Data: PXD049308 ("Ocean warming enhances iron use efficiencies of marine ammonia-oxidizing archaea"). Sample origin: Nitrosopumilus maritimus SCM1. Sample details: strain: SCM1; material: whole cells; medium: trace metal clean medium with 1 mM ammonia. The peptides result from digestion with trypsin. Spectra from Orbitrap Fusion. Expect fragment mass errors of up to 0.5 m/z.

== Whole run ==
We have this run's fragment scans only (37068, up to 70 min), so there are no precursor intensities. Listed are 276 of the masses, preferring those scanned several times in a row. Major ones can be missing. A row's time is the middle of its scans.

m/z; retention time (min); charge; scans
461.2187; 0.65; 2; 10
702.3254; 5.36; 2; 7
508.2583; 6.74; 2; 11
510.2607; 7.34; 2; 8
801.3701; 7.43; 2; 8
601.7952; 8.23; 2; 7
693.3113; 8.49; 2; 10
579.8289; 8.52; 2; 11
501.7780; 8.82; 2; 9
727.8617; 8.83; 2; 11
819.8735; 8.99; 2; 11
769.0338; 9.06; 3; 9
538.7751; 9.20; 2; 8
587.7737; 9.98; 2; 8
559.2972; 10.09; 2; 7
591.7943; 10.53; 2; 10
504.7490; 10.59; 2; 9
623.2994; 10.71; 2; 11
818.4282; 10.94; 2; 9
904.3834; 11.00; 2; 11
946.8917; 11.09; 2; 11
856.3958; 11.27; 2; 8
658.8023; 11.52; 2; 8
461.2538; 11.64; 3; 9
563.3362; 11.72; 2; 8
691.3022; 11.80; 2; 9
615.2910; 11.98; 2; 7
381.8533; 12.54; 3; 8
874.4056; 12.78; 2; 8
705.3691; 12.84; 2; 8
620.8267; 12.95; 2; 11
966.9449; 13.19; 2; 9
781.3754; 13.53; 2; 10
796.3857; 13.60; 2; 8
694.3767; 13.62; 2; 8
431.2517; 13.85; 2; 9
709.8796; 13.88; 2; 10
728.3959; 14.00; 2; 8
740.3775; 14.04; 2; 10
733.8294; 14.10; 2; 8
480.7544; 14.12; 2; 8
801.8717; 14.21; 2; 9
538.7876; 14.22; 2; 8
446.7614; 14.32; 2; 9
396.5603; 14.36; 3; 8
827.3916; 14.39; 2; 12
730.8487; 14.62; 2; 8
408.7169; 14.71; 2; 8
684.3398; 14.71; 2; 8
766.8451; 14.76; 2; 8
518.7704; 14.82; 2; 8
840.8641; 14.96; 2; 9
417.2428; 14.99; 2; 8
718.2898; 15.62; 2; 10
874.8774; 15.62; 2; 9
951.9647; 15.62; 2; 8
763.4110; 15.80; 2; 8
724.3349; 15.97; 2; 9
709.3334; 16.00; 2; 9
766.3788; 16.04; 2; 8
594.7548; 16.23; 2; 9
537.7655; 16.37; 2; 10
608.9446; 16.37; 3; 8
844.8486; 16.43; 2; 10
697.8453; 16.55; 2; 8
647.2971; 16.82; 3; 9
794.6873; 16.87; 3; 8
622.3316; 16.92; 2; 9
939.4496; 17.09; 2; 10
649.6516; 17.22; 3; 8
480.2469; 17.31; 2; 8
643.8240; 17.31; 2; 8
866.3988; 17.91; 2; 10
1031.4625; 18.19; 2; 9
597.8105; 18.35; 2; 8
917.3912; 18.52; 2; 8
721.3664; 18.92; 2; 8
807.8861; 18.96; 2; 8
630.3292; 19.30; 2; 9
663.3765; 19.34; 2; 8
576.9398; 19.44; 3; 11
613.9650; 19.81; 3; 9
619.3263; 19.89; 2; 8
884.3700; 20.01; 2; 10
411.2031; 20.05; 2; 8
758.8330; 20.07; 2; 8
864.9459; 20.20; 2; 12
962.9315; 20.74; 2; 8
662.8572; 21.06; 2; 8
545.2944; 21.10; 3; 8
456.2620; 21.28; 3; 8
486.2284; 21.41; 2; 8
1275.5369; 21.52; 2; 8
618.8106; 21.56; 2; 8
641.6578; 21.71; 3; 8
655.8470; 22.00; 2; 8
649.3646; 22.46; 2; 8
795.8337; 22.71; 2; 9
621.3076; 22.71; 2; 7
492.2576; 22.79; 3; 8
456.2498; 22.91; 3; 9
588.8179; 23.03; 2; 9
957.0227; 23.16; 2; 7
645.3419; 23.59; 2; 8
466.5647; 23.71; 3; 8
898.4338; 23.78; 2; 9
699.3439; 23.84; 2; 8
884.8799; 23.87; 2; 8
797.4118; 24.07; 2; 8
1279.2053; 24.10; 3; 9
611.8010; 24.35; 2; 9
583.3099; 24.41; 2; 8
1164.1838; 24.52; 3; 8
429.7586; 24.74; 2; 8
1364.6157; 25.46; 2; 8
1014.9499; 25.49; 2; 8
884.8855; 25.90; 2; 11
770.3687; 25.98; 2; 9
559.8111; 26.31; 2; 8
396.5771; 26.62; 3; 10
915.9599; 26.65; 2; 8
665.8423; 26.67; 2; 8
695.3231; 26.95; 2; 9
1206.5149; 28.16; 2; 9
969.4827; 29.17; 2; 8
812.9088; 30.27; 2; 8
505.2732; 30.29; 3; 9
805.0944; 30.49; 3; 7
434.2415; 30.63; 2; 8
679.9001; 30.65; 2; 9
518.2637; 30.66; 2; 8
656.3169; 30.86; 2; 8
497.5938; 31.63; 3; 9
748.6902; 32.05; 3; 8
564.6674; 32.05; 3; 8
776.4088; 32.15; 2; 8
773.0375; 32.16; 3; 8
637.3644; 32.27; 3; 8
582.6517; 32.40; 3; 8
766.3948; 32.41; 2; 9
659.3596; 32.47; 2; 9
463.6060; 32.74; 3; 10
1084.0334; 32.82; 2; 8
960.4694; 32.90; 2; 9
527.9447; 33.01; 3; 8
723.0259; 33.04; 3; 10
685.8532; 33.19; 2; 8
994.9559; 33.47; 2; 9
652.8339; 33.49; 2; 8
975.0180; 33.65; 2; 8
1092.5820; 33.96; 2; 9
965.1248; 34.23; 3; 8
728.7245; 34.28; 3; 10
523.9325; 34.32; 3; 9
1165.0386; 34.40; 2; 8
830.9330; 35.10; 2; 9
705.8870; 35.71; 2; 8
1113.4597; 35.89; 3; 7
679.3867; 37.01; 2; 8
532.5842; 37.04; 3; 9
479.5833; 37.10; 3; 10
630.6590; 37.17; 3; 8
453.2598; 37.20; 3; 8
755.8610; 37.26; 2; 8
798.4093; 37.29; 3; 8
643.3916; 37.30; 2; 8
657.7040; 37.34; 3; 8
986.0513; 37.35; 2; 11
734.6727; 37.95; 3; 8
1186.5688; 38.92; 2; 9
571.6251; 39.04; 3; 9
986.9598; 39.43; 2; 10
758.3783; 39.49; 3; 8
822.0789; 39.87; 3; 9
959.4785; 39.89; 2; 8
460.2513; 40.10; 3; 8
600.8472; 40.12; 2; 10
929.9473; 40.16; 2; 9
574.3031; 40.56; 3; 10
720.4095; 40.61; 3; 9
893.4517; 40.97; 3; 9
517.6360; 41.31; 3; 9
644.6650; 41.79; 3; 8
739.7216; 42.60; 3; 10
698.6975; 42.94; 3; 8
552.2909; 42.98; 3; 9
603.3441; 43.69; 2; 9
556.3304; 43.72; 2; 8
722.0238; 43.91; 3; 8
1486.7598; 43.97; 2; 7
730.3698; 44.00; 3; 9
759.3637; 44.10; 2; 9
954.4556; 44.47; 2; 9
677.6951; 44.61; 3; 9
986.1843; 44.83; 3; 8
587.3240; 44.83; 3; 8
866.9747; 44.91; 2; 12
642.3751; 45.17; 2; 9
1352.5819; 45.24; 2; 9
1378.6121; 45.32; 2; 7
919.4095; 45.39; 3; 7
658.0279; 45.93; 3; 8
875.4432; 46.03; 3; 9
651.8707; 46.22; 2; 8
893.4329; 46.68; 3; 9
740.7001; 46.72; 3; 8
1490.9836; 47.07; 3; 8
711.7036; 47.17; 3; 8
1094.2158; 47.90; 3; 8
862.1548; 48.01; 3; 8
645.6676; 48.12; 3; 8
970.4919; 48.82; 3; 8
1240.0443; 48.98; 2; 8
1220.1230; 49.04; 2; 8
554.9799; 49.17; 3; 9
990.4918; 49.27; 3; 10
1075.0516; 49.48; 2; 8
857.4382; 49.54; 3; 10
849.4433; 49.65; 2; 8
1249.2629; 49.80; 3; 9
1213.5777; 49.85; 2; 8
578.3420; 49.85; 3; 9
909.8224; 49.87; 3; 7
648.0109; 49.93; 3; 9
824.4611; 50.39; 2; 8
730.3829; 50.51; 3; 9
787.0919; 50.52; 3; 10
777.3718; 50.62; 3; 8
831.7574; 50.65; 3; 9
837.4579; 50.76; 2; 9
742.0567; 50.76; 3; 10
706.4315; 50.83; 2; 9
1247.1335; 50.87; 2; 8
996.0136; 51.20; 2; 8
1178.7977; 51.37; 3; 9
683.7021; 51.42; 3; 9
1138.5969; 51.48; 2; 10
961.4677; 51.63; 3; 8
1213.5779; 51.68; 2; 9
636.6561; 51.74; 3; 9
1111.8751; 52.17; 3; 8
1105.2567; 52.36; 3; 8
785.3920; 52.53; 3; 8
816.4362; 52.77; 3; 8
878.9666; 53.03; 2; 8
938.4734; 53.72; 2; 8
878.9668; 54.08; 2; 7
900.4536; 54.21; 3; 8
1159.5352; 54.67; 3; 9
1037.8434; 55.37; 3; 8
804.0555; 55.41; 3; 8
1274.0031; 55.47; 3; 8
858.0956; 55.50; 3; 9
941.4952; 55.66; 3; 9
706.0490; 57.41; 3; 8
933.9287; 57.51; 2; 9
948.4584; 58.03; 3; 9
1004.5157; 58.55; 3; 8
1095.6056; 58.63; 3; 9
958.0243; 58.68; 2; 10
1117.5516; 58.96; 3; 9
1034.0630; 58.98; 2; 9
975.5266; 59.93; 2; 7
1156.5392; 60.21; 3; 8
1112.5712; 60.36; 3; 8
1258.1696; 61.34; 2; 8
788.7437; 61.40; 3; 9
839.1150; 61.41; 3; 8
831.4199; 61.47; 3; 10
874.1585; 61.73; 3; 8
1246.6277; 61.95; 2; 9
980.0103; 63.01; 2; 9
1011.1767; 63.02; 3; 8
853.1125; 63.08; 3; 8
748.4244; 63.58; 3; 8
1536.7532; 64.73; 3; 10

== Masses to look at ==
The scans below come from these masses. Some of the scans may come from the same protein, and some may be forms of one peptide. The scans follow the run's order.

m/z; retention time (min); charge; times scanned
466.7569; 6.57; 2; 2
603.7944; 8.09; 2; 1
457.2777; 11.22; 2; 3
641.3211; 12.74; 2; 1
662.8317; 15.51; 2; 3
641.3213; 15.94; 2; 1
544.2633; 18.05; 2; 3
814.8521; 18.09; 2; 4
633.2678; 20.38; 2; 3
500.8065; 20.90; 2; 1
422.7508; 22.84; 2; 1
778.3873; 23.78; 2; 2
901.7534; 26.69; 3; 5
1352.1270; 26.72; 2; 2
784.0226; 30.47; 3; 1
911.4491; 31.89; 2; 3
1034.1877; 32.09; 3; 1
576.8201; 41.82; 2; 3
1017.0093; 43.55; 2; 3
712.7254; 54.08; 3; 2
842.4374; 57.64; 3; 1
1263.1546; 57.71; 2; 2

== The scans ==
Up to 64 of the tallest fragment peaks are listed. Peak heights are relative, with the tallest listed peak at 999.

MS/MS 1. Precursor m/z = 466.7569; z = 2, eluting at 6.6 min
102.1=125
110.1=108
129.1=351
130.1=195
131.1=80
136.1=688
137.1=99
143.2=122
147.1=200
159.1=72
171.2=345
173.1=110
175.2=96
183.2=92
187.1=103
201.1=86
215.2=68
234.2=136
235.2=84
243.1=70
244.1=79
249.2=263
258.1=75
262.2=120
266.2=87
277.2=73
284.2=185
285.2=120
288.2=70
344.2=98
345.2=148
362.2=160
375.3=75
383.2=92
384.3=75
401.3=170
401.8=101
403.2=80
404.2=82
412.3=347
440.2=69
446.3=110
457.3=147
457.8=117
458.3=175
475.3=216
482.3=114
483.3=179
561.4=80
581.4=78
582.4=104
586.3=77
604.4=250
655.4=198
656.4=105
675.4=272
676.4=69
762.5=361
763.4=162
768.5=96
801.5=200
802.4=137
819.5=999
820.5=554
Proposed sequence: IGSAELQSK
ID confidence: 0.99
Marked peaks: 129.1 [y1-H2O], 143.2 [a2], 147.1 [y1], 171.2 [b2], 234.2 [y2], 258.1 [b3], 344.2 [y3-H2O], 345.2 [y3-NH3], 362.2 [y3], 440.2 [b5-H2O], 457.3 [y4-H2O], 457.8 [prec-H2O^2], 475.3 [y4], 586.3 [y5-H2O], 604.4 [y5], 675.4 [y6], 676.4 [y6 13C], 762.5 [y7], 763.4 [y7 13C], 768.5 [b8-H2O], 801.5 [y8-H2O], 819.5 [y8], 820.5 [y8 13C]

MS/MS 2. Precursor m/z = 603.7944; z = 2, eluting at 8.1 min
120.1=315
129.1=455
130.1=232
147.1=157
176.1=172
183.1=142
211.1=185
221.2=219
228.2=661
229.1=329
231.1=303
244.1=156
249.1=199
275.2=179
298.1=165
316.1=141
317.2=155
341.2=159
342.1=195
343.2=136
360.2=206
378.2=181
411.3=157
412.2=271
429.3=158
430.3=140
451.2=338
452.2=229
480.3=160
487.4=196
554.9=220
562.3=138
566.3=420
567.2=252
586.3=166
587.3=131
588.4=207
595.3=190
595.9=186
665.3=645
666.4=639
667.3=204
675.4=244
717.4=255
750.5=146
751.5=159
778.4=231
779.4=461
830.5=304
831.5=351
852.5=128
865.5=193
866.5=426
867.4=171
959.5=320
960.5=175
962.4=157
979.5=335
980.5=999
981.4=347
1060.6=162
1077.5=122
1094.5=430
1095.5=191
Proposed sequence: INNSIVDSGC[Carbamidomethyl]K
ID confidence: 0.99
Marked peaks: 129.1 [y1-H2O], 147.1 [y1], 211.1 [b2-NH3], 228.2 [b2], 342.1 [b3], 411.3 [b4-H2O], 412.2 [b4-NH3], 429.3 [b4], 451.2 [y4], 566.3 [y5], 665.3 [y6], 778.4 [y7], 865.5 [y8], 962.4 [y9-NH3], 979.5 [y9], 1060.6 [b10]

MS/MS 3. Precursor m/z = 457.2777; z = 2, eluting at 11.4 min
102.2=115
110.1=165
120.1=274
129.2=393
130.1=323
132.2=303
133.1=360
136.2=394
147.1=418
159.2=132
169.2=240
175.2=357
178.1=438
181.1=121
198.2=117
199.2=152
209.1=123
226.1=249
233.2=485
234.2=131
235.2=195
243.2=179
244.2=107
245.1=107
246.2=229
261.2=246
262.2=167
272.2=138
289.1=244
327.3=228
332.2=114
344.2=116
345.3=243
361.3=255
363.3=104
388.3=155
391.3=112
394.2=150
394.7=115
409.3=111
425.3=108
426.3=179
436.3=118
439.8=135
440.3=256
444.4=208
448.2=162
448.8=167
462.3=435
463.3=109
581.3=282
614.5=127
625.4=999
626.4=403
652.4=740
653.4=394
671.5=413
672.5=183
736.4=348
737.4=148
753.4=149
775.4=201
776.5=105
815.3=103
Proposed sequence: NQGGLVVVK
ID confidence: 0.99
Marked peaks: 129.2 [y1-H2O], 147.1 [y1], 226.1 [b2-NH3], 243.2 [b2], 246.2 [y2], 272.2 [a3], 327.3 [y3-H2O], 345.3 [y3], 444.4 [y4], 448.2 [prec-H2O^2], 614.5 [y6], 671.5 [y7], 672.5 [y7 13C]

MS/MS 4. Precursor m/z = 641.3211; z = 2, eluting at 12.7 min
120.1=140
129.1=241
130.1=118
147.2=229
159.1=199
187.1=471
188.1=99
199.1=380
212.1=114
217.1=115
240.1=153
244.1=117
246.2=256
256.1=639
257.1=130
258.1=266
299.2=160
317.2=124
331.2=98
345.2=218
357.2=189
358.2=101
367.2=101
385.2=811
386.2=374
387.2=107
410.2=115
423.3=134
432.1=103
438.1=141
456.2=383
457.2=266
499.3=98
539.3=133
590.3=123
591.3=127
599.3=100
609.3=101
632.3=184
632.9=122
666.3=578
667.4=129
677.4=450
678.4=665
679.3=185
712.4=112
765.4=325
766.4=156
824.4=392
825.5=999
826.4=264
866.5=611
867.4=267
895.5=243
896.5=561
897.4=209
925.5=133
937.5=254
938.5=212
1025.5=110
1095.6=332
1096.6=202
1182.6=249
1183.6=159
Proposed sequence: VSGTATVGGEFEK
ID confidence: 0.99
Marked peaks: 120.1 [immonium F], 129.1 [y1-H2O], 147.2 [y1], 159.1 [a2], 187.1 [b2], 244.1 [b3], 258.1 [y2-H2O], 317.2 [a4], 345.2 [b4], 423.3 [y3], 499.3 [b6-H2O], 591.3 [y5-H2O], 609.3 [y5], 632.3 [prec-H2O^2], 666.3 [y6], 667.4 [y6 13C], 712.4 [b9-H2O], 765.4 [y7], 766.4 [y7 13C], 866.5 [y8], 867.4 [y8 13C], 937.5 [y9], 1095.6 [y11], 1096.6 [y11 13C], 1182.6 [y12], 1183.6 [y12 13C]

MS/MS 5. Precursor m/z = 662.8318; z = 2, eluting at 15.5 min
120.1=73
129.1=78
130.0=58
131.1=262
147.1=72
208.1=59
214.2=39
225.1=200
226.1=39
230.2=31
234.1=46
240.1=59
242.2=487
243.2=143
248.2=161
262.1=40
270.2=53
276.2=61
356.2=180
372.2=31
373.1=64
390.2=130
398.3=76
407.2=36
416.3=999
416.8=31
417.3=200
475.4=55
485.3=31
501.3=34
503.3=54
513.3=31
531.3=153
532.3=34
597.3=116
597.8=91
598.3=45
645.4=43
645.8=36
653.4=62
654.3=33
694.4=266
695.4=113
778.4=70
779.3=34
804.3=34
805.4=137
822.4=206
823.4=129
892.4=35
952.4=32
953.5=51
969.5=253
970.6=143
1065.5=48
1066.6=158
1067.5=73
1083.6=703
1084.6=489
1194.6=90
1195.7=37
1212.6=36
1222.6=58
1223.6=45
Proposed sequence: IQNFQYDPATK
ID confidence: 0.99
Marked peaks: 120.1 [immonium F], 129.1 [y1-H2O], 147.1 [y1], 214.2 [a2], 225.1 [b2-NH3], 230.2 [y2-H2O], 242.2 [b2], 248.2 [y2], 356.2 [b3], 398.3 [y4-H2O], 416.3 [y4], 475.4 [a4], 503.3 [b4], 513.3 [y5-H2O], 531.3 [y5], 532.3 [y5 13C], 597.3 [y10-H2O^2], 694.4 [y6], 695.4 [y6 13C], 804.3 [y7-H2O], 805.4 [y7-NH3], 822.4 [y7], 823.4 [y7 13C], 892.4 [b7-NH3], 952.4 [y8-NH3], 969.5 [y8], 970.6 [y8 13C], 1065.5 [y9-H2O], 1066.6 [y9-NH3], 1067.5 [y9-NH3 13C], 1083.6 [y9], 1084.6 [y9 13C], 1194.6 [y10-NH3], 1195.7 [y10-NH3 13C]

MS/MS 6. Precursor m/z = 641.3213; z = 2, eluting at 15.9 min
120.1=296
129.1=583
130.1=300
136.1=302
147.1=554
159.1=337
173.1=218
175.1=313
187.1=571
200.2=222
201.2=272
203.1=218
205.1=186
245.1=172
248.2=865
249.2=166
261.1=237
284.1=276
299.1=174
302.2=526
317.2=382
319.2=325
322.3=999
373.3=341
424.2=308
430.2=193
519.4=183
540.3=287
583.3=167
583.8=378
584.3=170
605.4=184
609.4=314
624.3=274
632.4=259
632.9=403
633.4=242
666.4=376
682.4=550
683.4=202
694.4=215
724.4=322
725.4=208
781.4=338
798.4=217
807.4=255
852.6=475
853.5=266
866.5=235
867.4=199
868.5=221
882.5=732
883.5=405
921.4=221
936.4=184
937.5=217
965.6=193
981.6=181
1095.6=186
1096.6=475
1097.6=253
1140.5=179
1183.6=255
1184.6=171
The same precursor as scan 4, but 3 min later. The peaks in common include scan 4's b2, y1, y5, y6, y8, y9 and y11.
Proposed sequence: VSGTATVGGEFEK
ID confidence: 0.99
Marked peaks: 120.1 [immonium F], 129.1 [y1-H2O], 147.1 [y1], 159.1 [a2], 187.1 [b2], 609.4 [y5], 632.4 [prec-H2O^2], 666.4 [y6], 866.5 [y8], 937.5 [y9], 1095.6 [y11]

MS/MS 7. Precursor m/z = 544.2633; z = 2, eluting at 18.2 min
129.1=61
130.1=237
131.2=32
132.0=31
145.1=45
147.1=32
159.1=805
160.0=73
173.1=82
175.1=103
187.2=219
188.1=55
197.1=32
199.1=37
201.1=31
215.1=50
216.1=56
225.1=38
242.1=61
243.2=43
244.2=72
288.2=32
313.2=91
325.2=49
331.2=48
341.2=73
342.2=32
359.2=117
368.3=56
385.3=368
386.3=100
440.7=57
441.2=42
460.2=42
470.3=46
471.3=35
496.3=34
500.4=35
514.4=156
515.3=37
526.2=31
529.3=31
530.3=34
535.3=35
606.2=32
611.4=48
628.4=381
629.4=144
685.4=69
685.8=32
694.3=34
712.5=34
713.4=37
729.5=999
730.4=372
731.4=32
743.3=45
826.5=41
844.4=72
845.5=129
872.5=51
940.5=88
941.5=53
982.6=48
Proposed sequence: DGWTNEPLR
ID confidence: 0.99
Marked peaks: 145.1 [a2], 159.1 [immonium W], 173.1 [b2], 175.1 [y1], 288.2 [y2], 331.2 [a3], 341.2 [b3-H2O], 359.2 [b3], 368.3 [y3-NH3], 385.3 [y3], 386.3 [y3 13C], 460.2 [b4], 496.3 [y4-H2O], 514.4 [y4], 515.3 [y4 13C], 611.4 [y5-NH3], 628.4 [y5], 629.4 [y5 13C], 712.5 [y6-NH3], 729.5 [y6], 730.4 [y6 13C]

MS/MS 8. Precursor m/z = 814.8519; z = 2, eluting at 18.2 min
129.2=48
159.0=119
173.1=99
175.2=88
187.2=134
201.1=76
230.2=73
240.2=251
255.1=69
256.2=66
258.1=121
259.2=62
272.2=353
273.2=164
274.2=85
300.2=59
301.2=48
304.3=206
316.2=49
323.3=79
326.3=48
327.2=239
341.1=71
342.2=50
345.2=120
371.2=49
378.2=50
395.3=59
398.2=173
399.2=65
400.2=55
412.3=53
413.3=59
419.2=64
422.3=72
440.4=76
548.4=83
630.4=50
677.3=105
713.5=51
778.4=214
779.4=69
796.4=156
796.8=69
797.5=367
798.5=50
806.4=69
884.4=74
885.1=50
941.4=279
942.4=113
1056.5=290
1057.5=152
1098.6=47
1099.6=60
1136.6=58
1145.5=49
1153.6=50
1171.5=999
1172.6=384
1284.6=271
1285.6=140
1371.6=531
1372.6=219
Proposed sequence: ASVSIDDYTEEDER
ID confidence: 0.99
Marked peaks: 159.0 [b2], 175.2 [y1], 230.2 [a3], 240.2 [b3-H2O], 258.1 [b3], 304.3 [y2], 327.2 [b4-H2O], 345.2 [b4], 419.2 [y3], 440.4 [b5-H2O], 548.4 [y4], 677.3 [y5], 778.4 [y6], 941.4 [y7], 942.4 [y7 13C], 1056.5 [y8], 1057.5 [y8 13C], 1153.6 [y9-H2O], 1171.5 [y9], 1172.6 [y9 13C], 1284.6 [y10], 1285.6 [y10 13C], 1371.6 [y11], 1372.6 [y11 13C]

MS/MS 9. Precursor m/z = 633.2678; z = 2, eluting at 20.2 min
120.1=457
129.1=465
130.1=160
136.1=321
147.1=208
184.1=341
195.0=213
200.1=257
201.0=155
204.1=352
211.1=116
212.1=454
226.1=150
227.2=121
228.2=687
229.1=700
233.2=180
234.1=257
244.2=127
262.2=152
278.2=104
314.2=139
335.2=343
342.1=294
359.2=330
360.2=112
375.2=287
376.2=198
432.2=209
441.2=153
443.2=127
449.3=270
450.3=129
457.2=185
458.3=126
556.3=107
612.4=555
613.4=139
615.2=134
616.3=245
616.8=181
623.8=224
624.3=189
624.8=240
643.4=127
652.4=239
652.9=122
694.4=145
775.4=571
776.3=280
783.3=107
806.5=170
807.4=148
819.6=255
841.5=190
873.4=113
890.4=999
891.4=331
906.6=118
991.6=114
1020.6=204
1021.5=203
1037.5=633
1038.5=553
Proposed sequence: NNFDYYNMGK
ID confidence: 0.99
Marked peaks: 120.1 [immonium F], 129.1 [y1-H2O], 136.1 [immonium Y], 147.1 [y1], 204.1 [y2], 211.1 [b2-H2O], 212.1 [b2-NH3], 229.1 [b2], 335.2 [y3], 359.2 [b3-NH3], 360.2 [b3-NH3 13C], 376.2 [b3], 449.3 [y4], 612.4 [y5], 613.4 [y5 13C], 624.3 [prec-H2O^2], 775.4 [y6], 776.3 [y6 13C], 873.4 [y7-NH3], 890.4 [y7], 891.4 [y7 13C], 1037.5 [y8]

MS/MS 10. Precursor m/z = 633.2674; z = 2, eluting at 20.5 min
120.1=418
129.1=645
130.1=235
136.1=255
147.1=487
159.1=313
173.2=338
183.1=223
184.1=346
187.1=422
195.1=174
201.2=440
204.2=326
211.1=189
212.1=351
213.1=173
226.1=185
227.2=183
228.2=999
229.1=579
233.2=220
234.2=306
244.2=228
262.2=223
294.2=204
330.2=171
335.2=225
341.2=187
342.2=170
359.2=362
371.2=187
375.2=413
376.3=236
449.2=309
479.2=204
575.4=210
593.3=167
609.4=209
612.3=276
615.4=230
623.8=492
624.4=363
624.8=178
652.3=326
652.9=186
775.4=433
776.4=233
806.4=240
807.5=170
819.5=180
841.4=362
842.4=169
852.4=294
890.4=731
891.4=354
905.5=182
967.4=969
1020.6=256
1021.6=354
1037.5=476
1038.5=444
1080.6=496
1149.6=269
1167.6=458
Same precursor as scan 9 and at about the same time. Recurring here: that scan's y1, y2, y3, y4, y5, y6, y7 and y8.
Proposed sequence: NNFDYYNMGK
ID confidence: 0.99
Marked peaks: 120.1 [immonium F], 129.1 [y1-H2O], 136.1 [immonium Y], 147.1 [y1], 201.2 [a2], 204.2 [y2], 211.1 [b2-H2O], 212.1 [b2-NH3], 335.2 [y3], 359.2 [b3-NH3], 449.2 [y4], 612.3 [y5], 624.4 [prec-H2O^2], 775.4 [y6], 776.4 [y6 13C], 890.4 [y7], 891.4 [y7 13C], 1037.5 [y8]

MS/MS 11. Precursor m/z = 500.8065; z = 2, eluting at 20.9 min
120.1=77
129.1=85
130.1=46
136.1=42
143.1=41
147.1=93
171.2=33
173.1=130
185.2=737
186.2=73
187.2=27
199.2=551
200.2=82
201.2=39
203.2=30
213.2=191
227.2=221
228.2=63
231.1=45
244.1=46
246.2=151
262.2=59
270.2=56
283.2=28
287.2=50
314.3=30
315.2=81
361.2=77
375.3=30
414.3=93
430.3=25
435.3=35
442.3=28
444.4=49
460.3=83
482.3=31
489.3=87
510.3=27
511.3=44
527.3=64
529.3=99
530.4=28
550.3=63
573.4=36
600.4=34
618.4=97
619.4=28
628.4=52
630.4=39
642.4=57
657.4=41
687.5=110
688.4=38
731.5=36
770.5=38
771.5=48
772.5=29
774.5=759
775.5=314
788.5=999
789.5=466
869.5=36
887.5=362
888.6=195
Proposed sequence: ILSGGIVDVK
ID confidence: 0.99
Marked peaks: 129.1 [y1-H2O], 147.1 [y1], 199.2 [a2], 227.2 [b2], 246.2 [y2], 287.2 [y5^2], 314.3 [b3], 361.2 [y3], 442.3 [y4-H2O], 444.4 [y9^2], 460.3 [y4], 573.4 [y5], 630.4 [y6], 687.5 [y7], 688.4 [y7 13C], 774.5 [y8], 775.5 [y8 13C], 869.5 [y9-H2O], 887.5 [y9], 888.6 [y9 13C]

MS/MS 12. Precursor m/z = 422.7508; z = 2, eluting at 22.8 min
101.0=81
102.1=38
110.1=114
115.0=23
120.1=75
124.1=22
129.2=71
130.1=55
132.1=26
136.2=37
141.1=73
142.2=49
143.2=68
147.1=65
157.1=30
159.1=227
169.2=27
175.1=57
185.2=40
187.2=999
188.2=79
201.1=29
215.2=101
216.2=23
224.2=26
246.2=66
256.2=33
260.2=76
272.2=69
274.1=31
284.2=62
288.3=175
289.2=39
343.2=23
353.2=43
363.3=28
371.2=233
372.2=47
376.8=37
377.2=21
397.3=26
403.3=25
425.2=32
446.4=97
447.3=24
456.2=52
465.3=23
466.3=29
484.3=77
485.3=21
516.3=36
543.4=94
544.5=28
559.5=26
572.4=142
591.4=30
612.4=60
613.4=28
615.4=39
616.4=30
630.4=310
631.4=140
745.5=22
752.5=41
Proposed sequence: TISPWIK
ID confidence: 0.99
Marked peaks: 129.2 [y1-H2O], 147.1 [y1], 159.1 [immonium W], 187.2 [a2], 215.2 [b2], 260.2 [y2], 274.1 [a3], 284.2 [b3-H2O], 371.2 [a4], 446.4 [y3], 447.3 [y3 13C], 543.4 [y4], 544.5 [y4 13C], 612.4 [y5-H2O], 630.4 [y5], 631.4 [y5 13C]

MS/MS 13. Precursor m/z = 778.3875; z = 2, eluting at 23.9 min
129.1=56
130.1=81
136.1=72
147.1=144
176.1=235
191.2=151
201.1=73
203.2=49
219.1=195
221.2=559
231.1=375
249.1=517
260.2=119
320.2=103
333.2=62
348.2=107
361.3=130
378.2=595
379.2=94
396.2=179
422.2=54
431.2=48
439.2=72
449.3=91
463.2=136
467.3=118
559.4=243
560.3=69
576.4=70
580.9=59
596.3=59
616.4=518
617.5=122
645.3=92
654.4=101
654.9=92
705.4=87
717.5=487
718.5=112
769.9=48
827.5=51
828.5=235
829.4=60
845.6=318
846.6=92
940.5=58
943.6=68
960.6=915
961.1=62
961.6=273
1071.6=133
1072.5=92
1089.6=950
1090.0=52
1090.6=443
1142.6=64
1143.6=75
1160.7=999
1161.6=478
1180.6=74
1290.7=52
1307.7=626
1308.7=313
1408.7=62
Proposed sequence: FTFAEDQTGPTTIK
ID confidence: 0.99
Marked peaks: 129.1 [y1-H2O], 130.1 [y1-NH3], 147.1 [y1], 221.2 [a2], 231.1 [b2-H2O], 249.1 [b2], 260.2 [y2], 361.3 [y3], 378.2 [b3-H2O], 379.2 [b3-H2O 13C], 396.2 [b3], 439.2 [a4], 449.3 [b4-H2O], 467.3 [b4], 559.4 [y5], 560.3 [y5 13C], 580.9 [y11^2], 596.3 [b5], 616.4 [y6], 617.5 [y6 13C], 645.3 [y12-H2O^2], 654.4 [y12^2], 717.5 [y7], 718.5 [y7 13C], 827.5 [y8-H2O], 828.5 [y8-NH3], 829.4 [y8-NH3 13C], 845.6 [y8], 846.6 [y8 13C], 940.5 [b8], 943.6 [y9-NH3], 960.6 [y9], 1071.6 [y10-H2O], 1089.6 [y10], 1142.6 [y11-H2O], 1143.6 [y11-NH3], 1160.7 [y11], 1161.6 [y11 13C], 1290.7 [y12-NH3], 1307.7 [y12], 1308.7 [y12 13C], 1408.7 [y13]

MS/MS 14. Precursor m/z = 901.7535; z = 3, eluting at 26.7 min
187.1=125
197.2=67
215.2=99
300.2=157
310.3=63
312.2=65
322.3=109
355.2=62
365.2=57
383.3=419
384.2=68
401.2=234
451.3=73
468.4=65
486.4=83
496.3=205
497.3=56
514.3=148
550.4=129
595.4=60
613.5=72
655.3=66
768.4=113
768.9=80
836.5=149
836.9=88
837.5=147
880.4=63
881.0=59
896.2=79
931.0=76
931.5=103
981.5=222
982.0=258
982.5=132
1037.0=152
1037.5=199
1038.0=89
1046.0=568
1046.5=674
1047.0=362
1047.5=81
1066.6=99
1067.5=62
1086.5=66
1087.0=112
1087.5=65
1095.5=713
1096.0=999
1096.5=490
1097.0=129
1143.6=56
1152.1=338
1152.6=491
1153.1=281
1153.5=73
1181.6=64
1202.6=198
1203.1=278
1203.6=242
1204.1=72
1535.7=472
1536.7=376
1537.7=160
Proposed sequence: ADLTLVETTSHPQEDTEGNDVEFR
ID confidence: 0.99
Marked peaks: 187.1 [b2], 300.2 [b3], 322.3 [y2], 383.3 [b4-H2O], 384.2 [b4-H2O 13C], 401.2 [b4], 451.3 [y3], 486.4 [a5], 496.3 [b5-H2O], 497.3 [b5-H2O 13C], 514.3 [b5], 550.4 [y4], 595.4 [b6-H2O], 613.5 [b6], 768.4 [y13^2 or y20^3], 836.5 [y7], 836.9 [y14^2], 880.4 [y15^2], 931.0 [y16^2], 981.5 [y17^2], 1037.0 [y18-H2O^2], 1046.0 [y18^2], 1066.6 [y9], 1067.5 [y9 13C], 1086.5 [y19-H2O^2], 1095.5 [y19^2], 1152.1 [y20^2], 1181.6 [y10], 1202.6 [y21^2], 1535.7 [y13], 1536.7 [y13 13C]

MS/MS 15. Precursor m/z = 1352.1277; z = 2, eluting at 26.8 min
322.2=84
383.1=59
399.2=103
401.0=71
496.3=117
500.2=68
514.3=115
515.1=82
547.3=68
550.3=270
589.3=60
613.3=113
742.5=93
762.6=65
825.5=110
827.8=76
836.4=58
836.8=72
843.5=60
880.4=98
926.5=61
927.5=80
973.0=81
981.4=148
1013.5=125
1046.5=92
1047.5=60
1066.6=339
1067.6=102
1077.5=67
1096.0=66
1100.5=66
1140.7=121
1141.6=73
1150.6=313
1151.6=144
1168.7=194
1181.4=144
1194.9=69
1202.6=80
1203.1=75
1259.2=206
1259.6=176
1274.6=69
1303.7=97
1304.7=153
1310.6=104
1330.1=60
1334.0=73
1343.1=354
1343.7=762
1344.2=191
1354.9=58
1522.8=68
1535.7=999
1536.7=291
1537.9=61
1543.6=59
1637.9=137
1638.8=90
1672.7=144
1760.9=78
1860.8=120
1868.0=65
The same neutral mass as scan 14, at another charge and at about the same time. Recurring here: scan 14's y7, y9, y10, y13, y14^2, y15^2, y17^2 and y21^2.
Proposed sequence: ADLTLVETTSHPQEDTEGNDVEFR
ID confidence: 0.99
Marked peaks: 322.2 [y2], 383.1 [b4-H2O], 401.0 [b4], 496.3 [b5-H2O], 514.3 [b5], 550.3 [y4], 613.3 [b6], 742.5 [b7], 825.5 [b8-H2O], 836.4 [y7], 836.8 [y14^2], 843.5 [b8], 880.4 [y15^2], 926.5 [b9-H2O], 927.5 [b9-NH3], 981.4 [y17^2], 1013.5 [b10-H2O], 1066.6 [y9], 1067.6 [y9 13C], 1077.5 [b20^2], 1140.7 [a11], 1150.6 [b11-H2O], 1151.6 [b11-H2O 13C], 1168.7 [b11], 1181.4 [y10], 1202.6 [y21^2], 1259.2 [y22^2], 1310.6 [y11], 1343.1 [prec-H2O^2], 1522.8 [b14], 1535.7 [y13], 1536.7 [y13 13C], 1637.9 [b15], 1638.8 [b15 13C], 1672.7 [y14], 1860.8 [y16], 1868.0 [b17]

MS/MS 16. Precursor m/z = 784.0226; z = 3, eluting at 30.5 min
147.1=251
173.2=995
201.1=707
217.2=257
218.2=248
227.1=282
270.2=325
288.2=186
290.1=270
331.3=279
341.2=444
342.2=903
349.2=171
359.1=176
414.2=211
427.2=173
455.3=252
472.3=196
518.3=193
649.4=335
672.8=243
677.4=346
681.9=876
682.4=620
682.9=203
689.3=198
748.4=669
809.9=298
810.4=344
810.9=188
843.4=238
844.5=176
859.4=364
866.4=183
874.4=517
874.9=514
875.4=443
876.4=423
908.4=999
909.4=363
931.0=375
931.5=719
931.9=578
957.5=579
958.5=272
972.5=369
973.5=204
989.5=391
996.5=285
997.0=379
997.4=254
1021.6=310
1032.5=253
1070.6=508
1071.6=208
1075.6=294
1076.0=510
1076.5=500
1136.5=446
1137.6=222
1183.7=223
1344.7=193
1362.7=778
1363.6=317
Proposed sequence: SLSAMLEC[Carbamidomethyl]DC[Carbamidomethyl]IINGHTAGASDK
ID confidence: 0.99
Marked peaks: 147.1 [y1], 173.2 [a2], 201.1 [b2], 270.2 [b3-H2O], 288.2 [b3], 331.3 [y3-H2O or a4], 341.2 [b4-H2O], 349.2 [y3], 359.1 [b4], 472.3 [b5-H2O], 649.4 [y7], 809.9 [y15^2], 843.4 [y9], 874.4 [y16^2], 931.0 [y17^2], 957.5 [y10], 958.5 [y10 13C], 996.5 [y18^2], 1070.6 [y11], 1071.6 [y11 13C], 1075.6 [y20^2], 1183.7 [y12]

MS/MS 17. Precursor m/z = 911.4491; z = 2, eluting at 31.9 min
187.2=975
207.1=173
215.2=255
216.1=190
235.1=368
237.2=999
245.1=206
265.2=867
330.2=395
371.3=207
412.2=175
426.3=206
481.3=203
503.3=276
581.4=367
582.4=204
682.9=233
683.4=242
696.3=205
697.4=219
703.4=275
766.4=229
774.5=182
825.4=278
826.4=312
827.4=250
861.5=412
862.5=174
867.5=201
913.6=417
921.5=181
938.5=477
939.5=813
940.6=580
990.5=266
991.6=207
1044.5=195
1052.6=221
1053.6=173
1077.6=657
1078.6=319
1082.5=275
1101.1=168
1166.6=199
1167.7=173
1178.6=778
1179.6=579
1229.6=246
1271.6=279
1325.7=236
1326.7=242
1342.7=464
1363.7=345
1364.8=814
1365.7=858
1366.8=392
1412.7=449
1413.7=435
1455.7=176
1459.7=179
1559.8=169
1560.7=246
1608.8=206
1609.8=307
Proposed sequence: TIDEPTNIIEDSGVYR
ID confidence: 0.90
Marked peaks: 187.2 [a2], 215.2 [b2], 330.2 [b3], 581.4 [y5], 696.3 [y6], 825.4 [y7], 867.5 [b8-NH3], 921.5 [y8-NH3], 938.5 [y8], 1363.7 [y12]

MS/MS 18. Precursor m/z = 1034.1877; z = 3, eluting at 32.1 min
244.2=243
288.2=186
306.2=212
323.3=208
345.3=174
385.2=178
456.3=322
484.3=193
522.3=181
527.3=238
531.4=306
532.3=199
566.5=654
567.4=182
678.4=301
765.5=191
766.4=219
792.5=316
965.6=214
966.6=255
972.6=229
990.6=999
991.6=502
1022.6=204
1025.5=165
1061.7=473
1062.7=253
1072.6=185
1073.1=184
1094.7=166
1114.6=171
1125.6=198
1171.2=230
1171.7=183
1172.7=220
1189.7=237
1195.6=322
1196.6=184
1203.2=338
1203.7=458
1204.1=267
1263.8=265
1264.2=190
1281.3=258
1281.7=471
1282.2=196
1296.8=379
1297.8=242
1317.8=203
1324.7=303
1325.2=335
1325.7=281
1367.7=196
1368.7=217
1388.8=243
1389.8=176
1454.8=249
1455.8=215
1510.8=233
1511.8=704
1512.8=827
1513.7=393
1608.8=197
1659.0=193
Proposed sequence: FGTFSGVNM[Oxidation]TVEGVAAQAQQAPTPEPPKPK
ID confidence: 0.99
Marked peaks: 244.2 [y2], 288.2 [b3-H2O], 306.2 [b3], 522.3 [b5-H2O], 531.4 [y10^2], 566.5 [y5], 567.4 [y5 13C], 678.4 [y6-NH3 or b7-H2O], 792.5 [y7], 966.6 [y28^3], 972.6 [y19^2 or y9-H2O], 990.6 [y9], 991.6 [y9 13C], 1061.7 [y10], 1062.7 [y10 13C], 1072.6 [y21^2], 1171.7 [y11-H2O], 1172.7 [y11-NH3], 1189.7 [y11], 1203.2 [y23^2], 1281.3 [y25^2], 1317.8 [y12], 1324.7 [y26^2], 1388.8 [y13], 1389.8 [y13 13C], 1659.0 [y16]

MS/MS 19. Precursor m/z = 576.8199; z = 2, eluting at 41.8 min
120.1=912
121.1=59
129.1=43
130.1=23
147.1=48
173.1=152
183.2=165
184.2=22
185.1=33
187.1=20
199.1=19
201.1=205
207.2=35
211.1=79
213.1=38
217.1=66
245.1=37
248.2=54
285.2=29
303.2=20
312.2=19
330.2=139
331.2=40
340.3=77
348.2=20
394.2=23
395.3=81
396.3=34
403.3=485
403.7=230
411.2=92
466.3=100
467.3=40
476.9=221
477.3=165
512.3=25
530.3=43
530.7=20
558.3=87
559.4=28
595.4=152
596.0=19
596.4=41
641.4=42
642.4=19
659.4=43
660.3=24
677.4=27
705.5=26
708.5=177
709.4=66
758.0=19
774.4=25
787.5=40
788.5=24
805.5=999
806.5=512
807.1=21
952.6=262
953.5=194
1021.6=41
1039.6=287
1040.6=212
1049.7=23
Proposed sequence: ISFPLEAFTK
ID confidence: 0.99
Marked peaks: 120.1 [immonium F], 129.1 [y1-H2O], 147.1 [y1], 173.1 [a2], 183.2 [b2-H2O], 201.1 [b2], 248.2 [y2], 330.2 [b3-H2O], 348.2 [b3], 395.3 [y3], 403.3 [y7^2], 466.3 [y4], 467.3 [y4 13C], 476.9 [y8^2], 558.3 [b5], 559.4 [b5 13C], 595.4 [y5], 659.4 [a6], 708.5 [y6], 709.4 [y6 13C], 787.5 [y7-H2O], 805.5 [y7], 806.5 [y7 13C], 952.6 [y8], 953.5 [y8 13C], 1021.6 [y9-H2O], 1039.6 [y9], 1040.6 [y9 13C]

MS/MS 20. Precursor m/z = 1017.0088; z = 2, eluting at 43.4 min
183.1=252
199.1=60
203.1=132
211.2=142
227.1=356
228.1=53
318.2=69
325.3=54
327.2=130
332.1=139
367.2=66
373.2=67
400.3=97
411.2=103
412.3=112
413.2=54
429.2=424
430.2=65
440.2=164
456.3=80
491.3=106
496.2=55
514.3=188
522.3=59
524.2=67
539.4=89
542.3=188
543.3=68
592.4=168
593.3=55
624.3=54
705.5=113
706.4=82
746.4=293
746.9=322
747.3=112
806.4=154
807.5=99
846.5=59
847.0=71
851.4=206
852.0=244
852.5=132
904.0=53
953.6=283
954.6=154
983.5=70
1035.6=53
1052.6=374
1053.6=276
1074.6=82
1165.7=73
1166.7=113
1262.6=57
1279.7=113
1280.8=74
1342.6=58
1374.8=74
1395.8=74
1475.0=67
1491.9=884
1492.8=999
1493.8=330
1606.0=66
Proposed sequence: SDEPLPDNIVFTLTTNEK
ID confidence: 0.99
Marked peaks: 203.1 [b2], 332.1 [b3], 373.2 [y3-NH3], 411.2 [b4-H2O], 429.2 [b4], 430.2 [b4 13C], 491.3 [y4], 514.3 [a5], 524.2 [b5-H2O], 542.3 [b5], 543.3 [b5 13C], 592.4 [y5], 593.3 [y5 13C], 705.5 [y6], 746.4 [y13^2], 806.4 [y7], 807.5 [y7 13C], 851.4 [b8-NH3 or y15^2], 953.6 [y8], 954.6 [y8 13C], 1035.6 [y9-NH3], 1052.6 [y9], 1053.6 [y9 13C], 1165.7 [y10], 1262.6 [y11-NH3], 1279.7 [y11], 1280.8 [y11 13C], 1491.9 [y13], 1492.8 [y13 13C]

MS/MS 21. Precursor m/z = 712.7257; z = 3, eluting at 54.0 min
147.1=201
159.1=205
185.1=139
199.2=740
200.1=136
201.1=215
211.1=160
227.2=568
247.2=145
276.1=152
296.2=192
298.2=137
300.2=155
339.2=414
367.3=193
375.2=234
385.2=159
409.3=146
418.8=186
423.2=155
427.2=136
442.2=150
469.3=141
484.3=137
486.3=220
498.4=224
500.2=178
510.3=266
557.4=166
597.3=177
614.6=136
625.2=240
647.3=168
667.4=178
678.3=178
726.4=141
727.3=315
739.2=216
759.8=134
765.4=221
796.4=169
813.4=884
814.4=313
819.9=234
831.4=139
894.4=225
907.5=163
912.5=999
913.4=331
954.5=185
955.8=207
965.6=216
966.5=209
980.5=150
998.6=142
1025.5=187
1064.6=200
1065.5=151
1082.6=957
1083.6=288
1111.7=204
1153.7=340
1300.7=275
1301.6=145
Proposed sequence: ILASLPLQFAGIVSTDSFEK
ID confidence: 0.99
Marked peaks: 147.1 [y1], 199.2 [a2], 227.2 [b2], 276.1 [y2], 298.2 [b3], 367.3 [b4-H2O], 385.2 [b4], 423.2 [y3], 498.4 [b5], 510.3 [y4], 625.2 [y5], 726.4 [y6], 796.4 [y7-NH3], 813.4 [y7], 814.4 [y7 13C], 819.9 [y15^2], 894.4 [y8-H2O], 912.5 [y8], 913.4 [y8 13C], 955.8 [y18^2], 965.6 [b9-H2O], 1025.5 [y9], 1064.6 [y10-H2O], 1065.5 [y10-H2O 13C], 1082.6 [y10], 1083.6 [y10 13C], 1111.7 [b11], 1153.7 [y11], 1300.7 [y12], 1301.6 [y12 13C]

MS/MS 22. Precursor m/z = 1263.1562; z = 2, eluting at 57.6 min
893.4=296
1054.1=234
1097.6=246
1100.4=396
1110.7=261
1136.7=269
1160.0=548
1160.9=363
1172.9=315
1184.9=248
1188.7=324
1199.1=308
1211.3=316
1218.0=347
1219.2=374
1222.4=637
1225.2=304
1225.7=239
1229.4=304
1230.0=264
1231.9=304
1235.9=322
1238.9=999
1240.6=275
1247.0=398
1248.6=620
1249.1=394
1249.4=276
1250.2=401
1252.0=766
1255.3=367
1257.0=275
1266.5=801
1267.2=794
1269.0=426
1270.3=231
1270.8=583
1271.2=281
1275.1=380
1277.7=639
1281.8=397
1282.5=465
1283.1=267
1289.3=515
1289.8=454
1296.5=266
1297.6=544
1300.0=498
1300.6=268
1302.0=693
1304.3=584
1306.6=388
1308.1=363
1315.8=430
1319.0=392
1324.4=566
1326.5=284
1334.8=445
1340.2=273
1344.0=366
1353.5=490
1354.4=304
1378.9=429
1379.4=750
Proposed sequence: QALLC[Carbamidomethyl]GVTSLFSDPIDVVSVGGYK
ID confidence: 0.60
Marked peaks: 1248.6 [y12], 1277.7 [b12]

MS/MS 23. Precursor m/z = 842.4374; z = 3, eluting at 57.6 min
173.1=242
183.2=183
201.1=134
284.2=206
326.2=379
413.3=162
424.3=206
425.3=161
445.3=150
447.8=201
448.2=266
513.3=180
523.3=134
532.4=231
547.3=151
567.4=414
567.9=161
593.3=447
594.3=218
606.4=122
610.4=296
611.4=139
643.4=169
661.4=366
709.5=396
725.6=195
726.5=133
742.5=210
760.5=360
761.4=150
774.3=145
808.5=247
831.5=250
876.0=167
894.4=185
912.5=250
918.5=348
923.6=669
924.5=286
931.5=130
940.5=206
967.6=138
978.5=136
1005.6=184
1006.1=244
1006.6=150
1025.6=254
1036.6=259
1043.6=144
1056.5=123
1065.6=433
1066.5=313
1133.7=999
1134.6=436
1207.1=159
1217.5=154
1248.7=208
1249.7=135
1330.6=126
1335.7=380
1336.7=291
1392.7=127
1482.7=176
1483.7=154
Proposed sequence: QALLC[Carbamidomethyl]GVTSLFSDPIDVVSVGGYK
ID confidence: 0.99
Marked peaks: 183.2 [b2-NH3], 424.3 [y4], 523.3 [y5], 567.4 [y11^2], 593.3 [y6-NH3], 594.3 [y6-NH3 13C], 610.4 [y6], 611.4 [y6 13C], 643.4 [b6], 709.5 [y7], 808.5 [y8], 912.5 [b9-H2O], 923.6 [y9], 924.5 [y9 13C], 1025.6 [b10-H2O], 1036.6 [y10], 1043.6 [b10], 1133.7 [y11], 1134.6 [y11 13C], 1248.7 [y12], 1249.7 [y12 13C], 1335.7 [y13], 1336.7 [y13 13C], 1392.7 [b13], 1482.7 [y14], 1483.7 [y14 13C]

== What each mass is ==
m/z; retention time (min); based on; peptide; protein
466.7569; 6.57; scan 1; IGSAELQSK; ade
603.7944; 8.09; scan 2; INNSIVDSGC[Carbamidomethyl]K; ade
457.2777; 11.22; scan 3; NQGGLVVVK; ade
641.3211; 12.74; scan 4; VSGTATVGGEFEK; PEFG-CTERM sorting domain-containing protein (A9A2Q3)
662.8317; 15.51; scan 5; IQNFQYDPATK; PEFG-CTERM sorting domain-containing protein (A9A2Q3)
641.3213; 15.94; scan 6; VSGTATVGGEFEK; PEFG-CTERM sorting domain-containing protein (A9A2Q3)
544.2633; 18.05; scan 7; DGWTNEPLR; PEFG-CTERM sorting domain-containing protein (A9A2Q3)
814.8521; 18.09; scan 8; ASVSIDDYTEEDER; PEFG-CTERM sorting domain-containing protein (A9A2Q3)
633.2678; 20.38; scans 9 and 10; NNFDYYNMGK; ade
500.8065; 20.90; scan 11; ILSGGIVDVK; ade
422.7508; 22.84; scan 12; TISPWIK; ade
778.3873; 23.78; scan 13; FTFAEDQTGPTTIK; PEFG-CTERM sorting domain-containing protein (A9A2Q3)
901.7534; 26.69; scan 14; ADLTLVETTSHPQEDTEGNDVEFR; PEFG-CTERM sorting domain-containing protein (A9A2Q3)
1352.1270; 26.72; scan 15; ADLTLVETTSHPQEDTEGNDVEFR; PEFG-CTERM sorting domain-containing protein (A9A2Q3)
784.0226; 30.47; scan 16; SLSAMLEC[Carbamidomethyl]DC[Carbamidomethyl]IINGHTAGASDK; ade
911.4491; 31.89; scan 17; TIDEPTNIIEDSGVYR; PEFG-CTERM sorting domain-containing protein (A9A2Q3)
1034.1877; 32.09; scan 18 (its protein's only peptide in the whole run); FGTFSGVNM[Oxidation]TVEGVAAQAQQAPTPEPPKPK; Trans-sialidase (A9A241) (rests on one peptide)
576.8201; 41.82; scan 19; ISFPLEAFTK; PEFG-CTERM sorting domain-containing protein (A9A2Q3)
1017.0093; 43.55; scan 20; SDEPLPDNIVFTLTTNEK; PEFG-CTERM sorting domain-containing protein (A9A2Q3)
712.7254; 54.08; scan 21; ILASLPLQFAGIVSTDSFEK; ade
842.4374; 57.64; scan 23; QALLC[Carbamidomethyl]GVTSLFSDPIDVVSVGGYK; ade
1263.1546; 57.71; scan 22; QALLC[Carbamidomethyl]GVTSLFSDPIDVVSVGGYK (uncertain); ade, if the peptide is right

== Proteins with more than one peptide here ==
- Scans 1, 2, 3, 9, 10, 11, 12, 16, 21 and 23: 9 peptides of Adenine deaminase (ade, A9A5Z6). These scans cover residues 84-107, 179-200, 302-311, 359-365, 402-410, 483-491, 495-514, 522-532 and 553-562 of its 571 residues. Scan 22 may belong here too.
- Scans 4, 5, 6, 7, 8, 13, 14, 15, 17, 19 and 20: 9 peptides of PEFG-CTERM sorting domain-containing protein (Nmar_1684, A9A2Q3). These scans cover residues 156-195, 203-213, 264-277, 298-325, 354-362 and 380-406 of its 457 residues.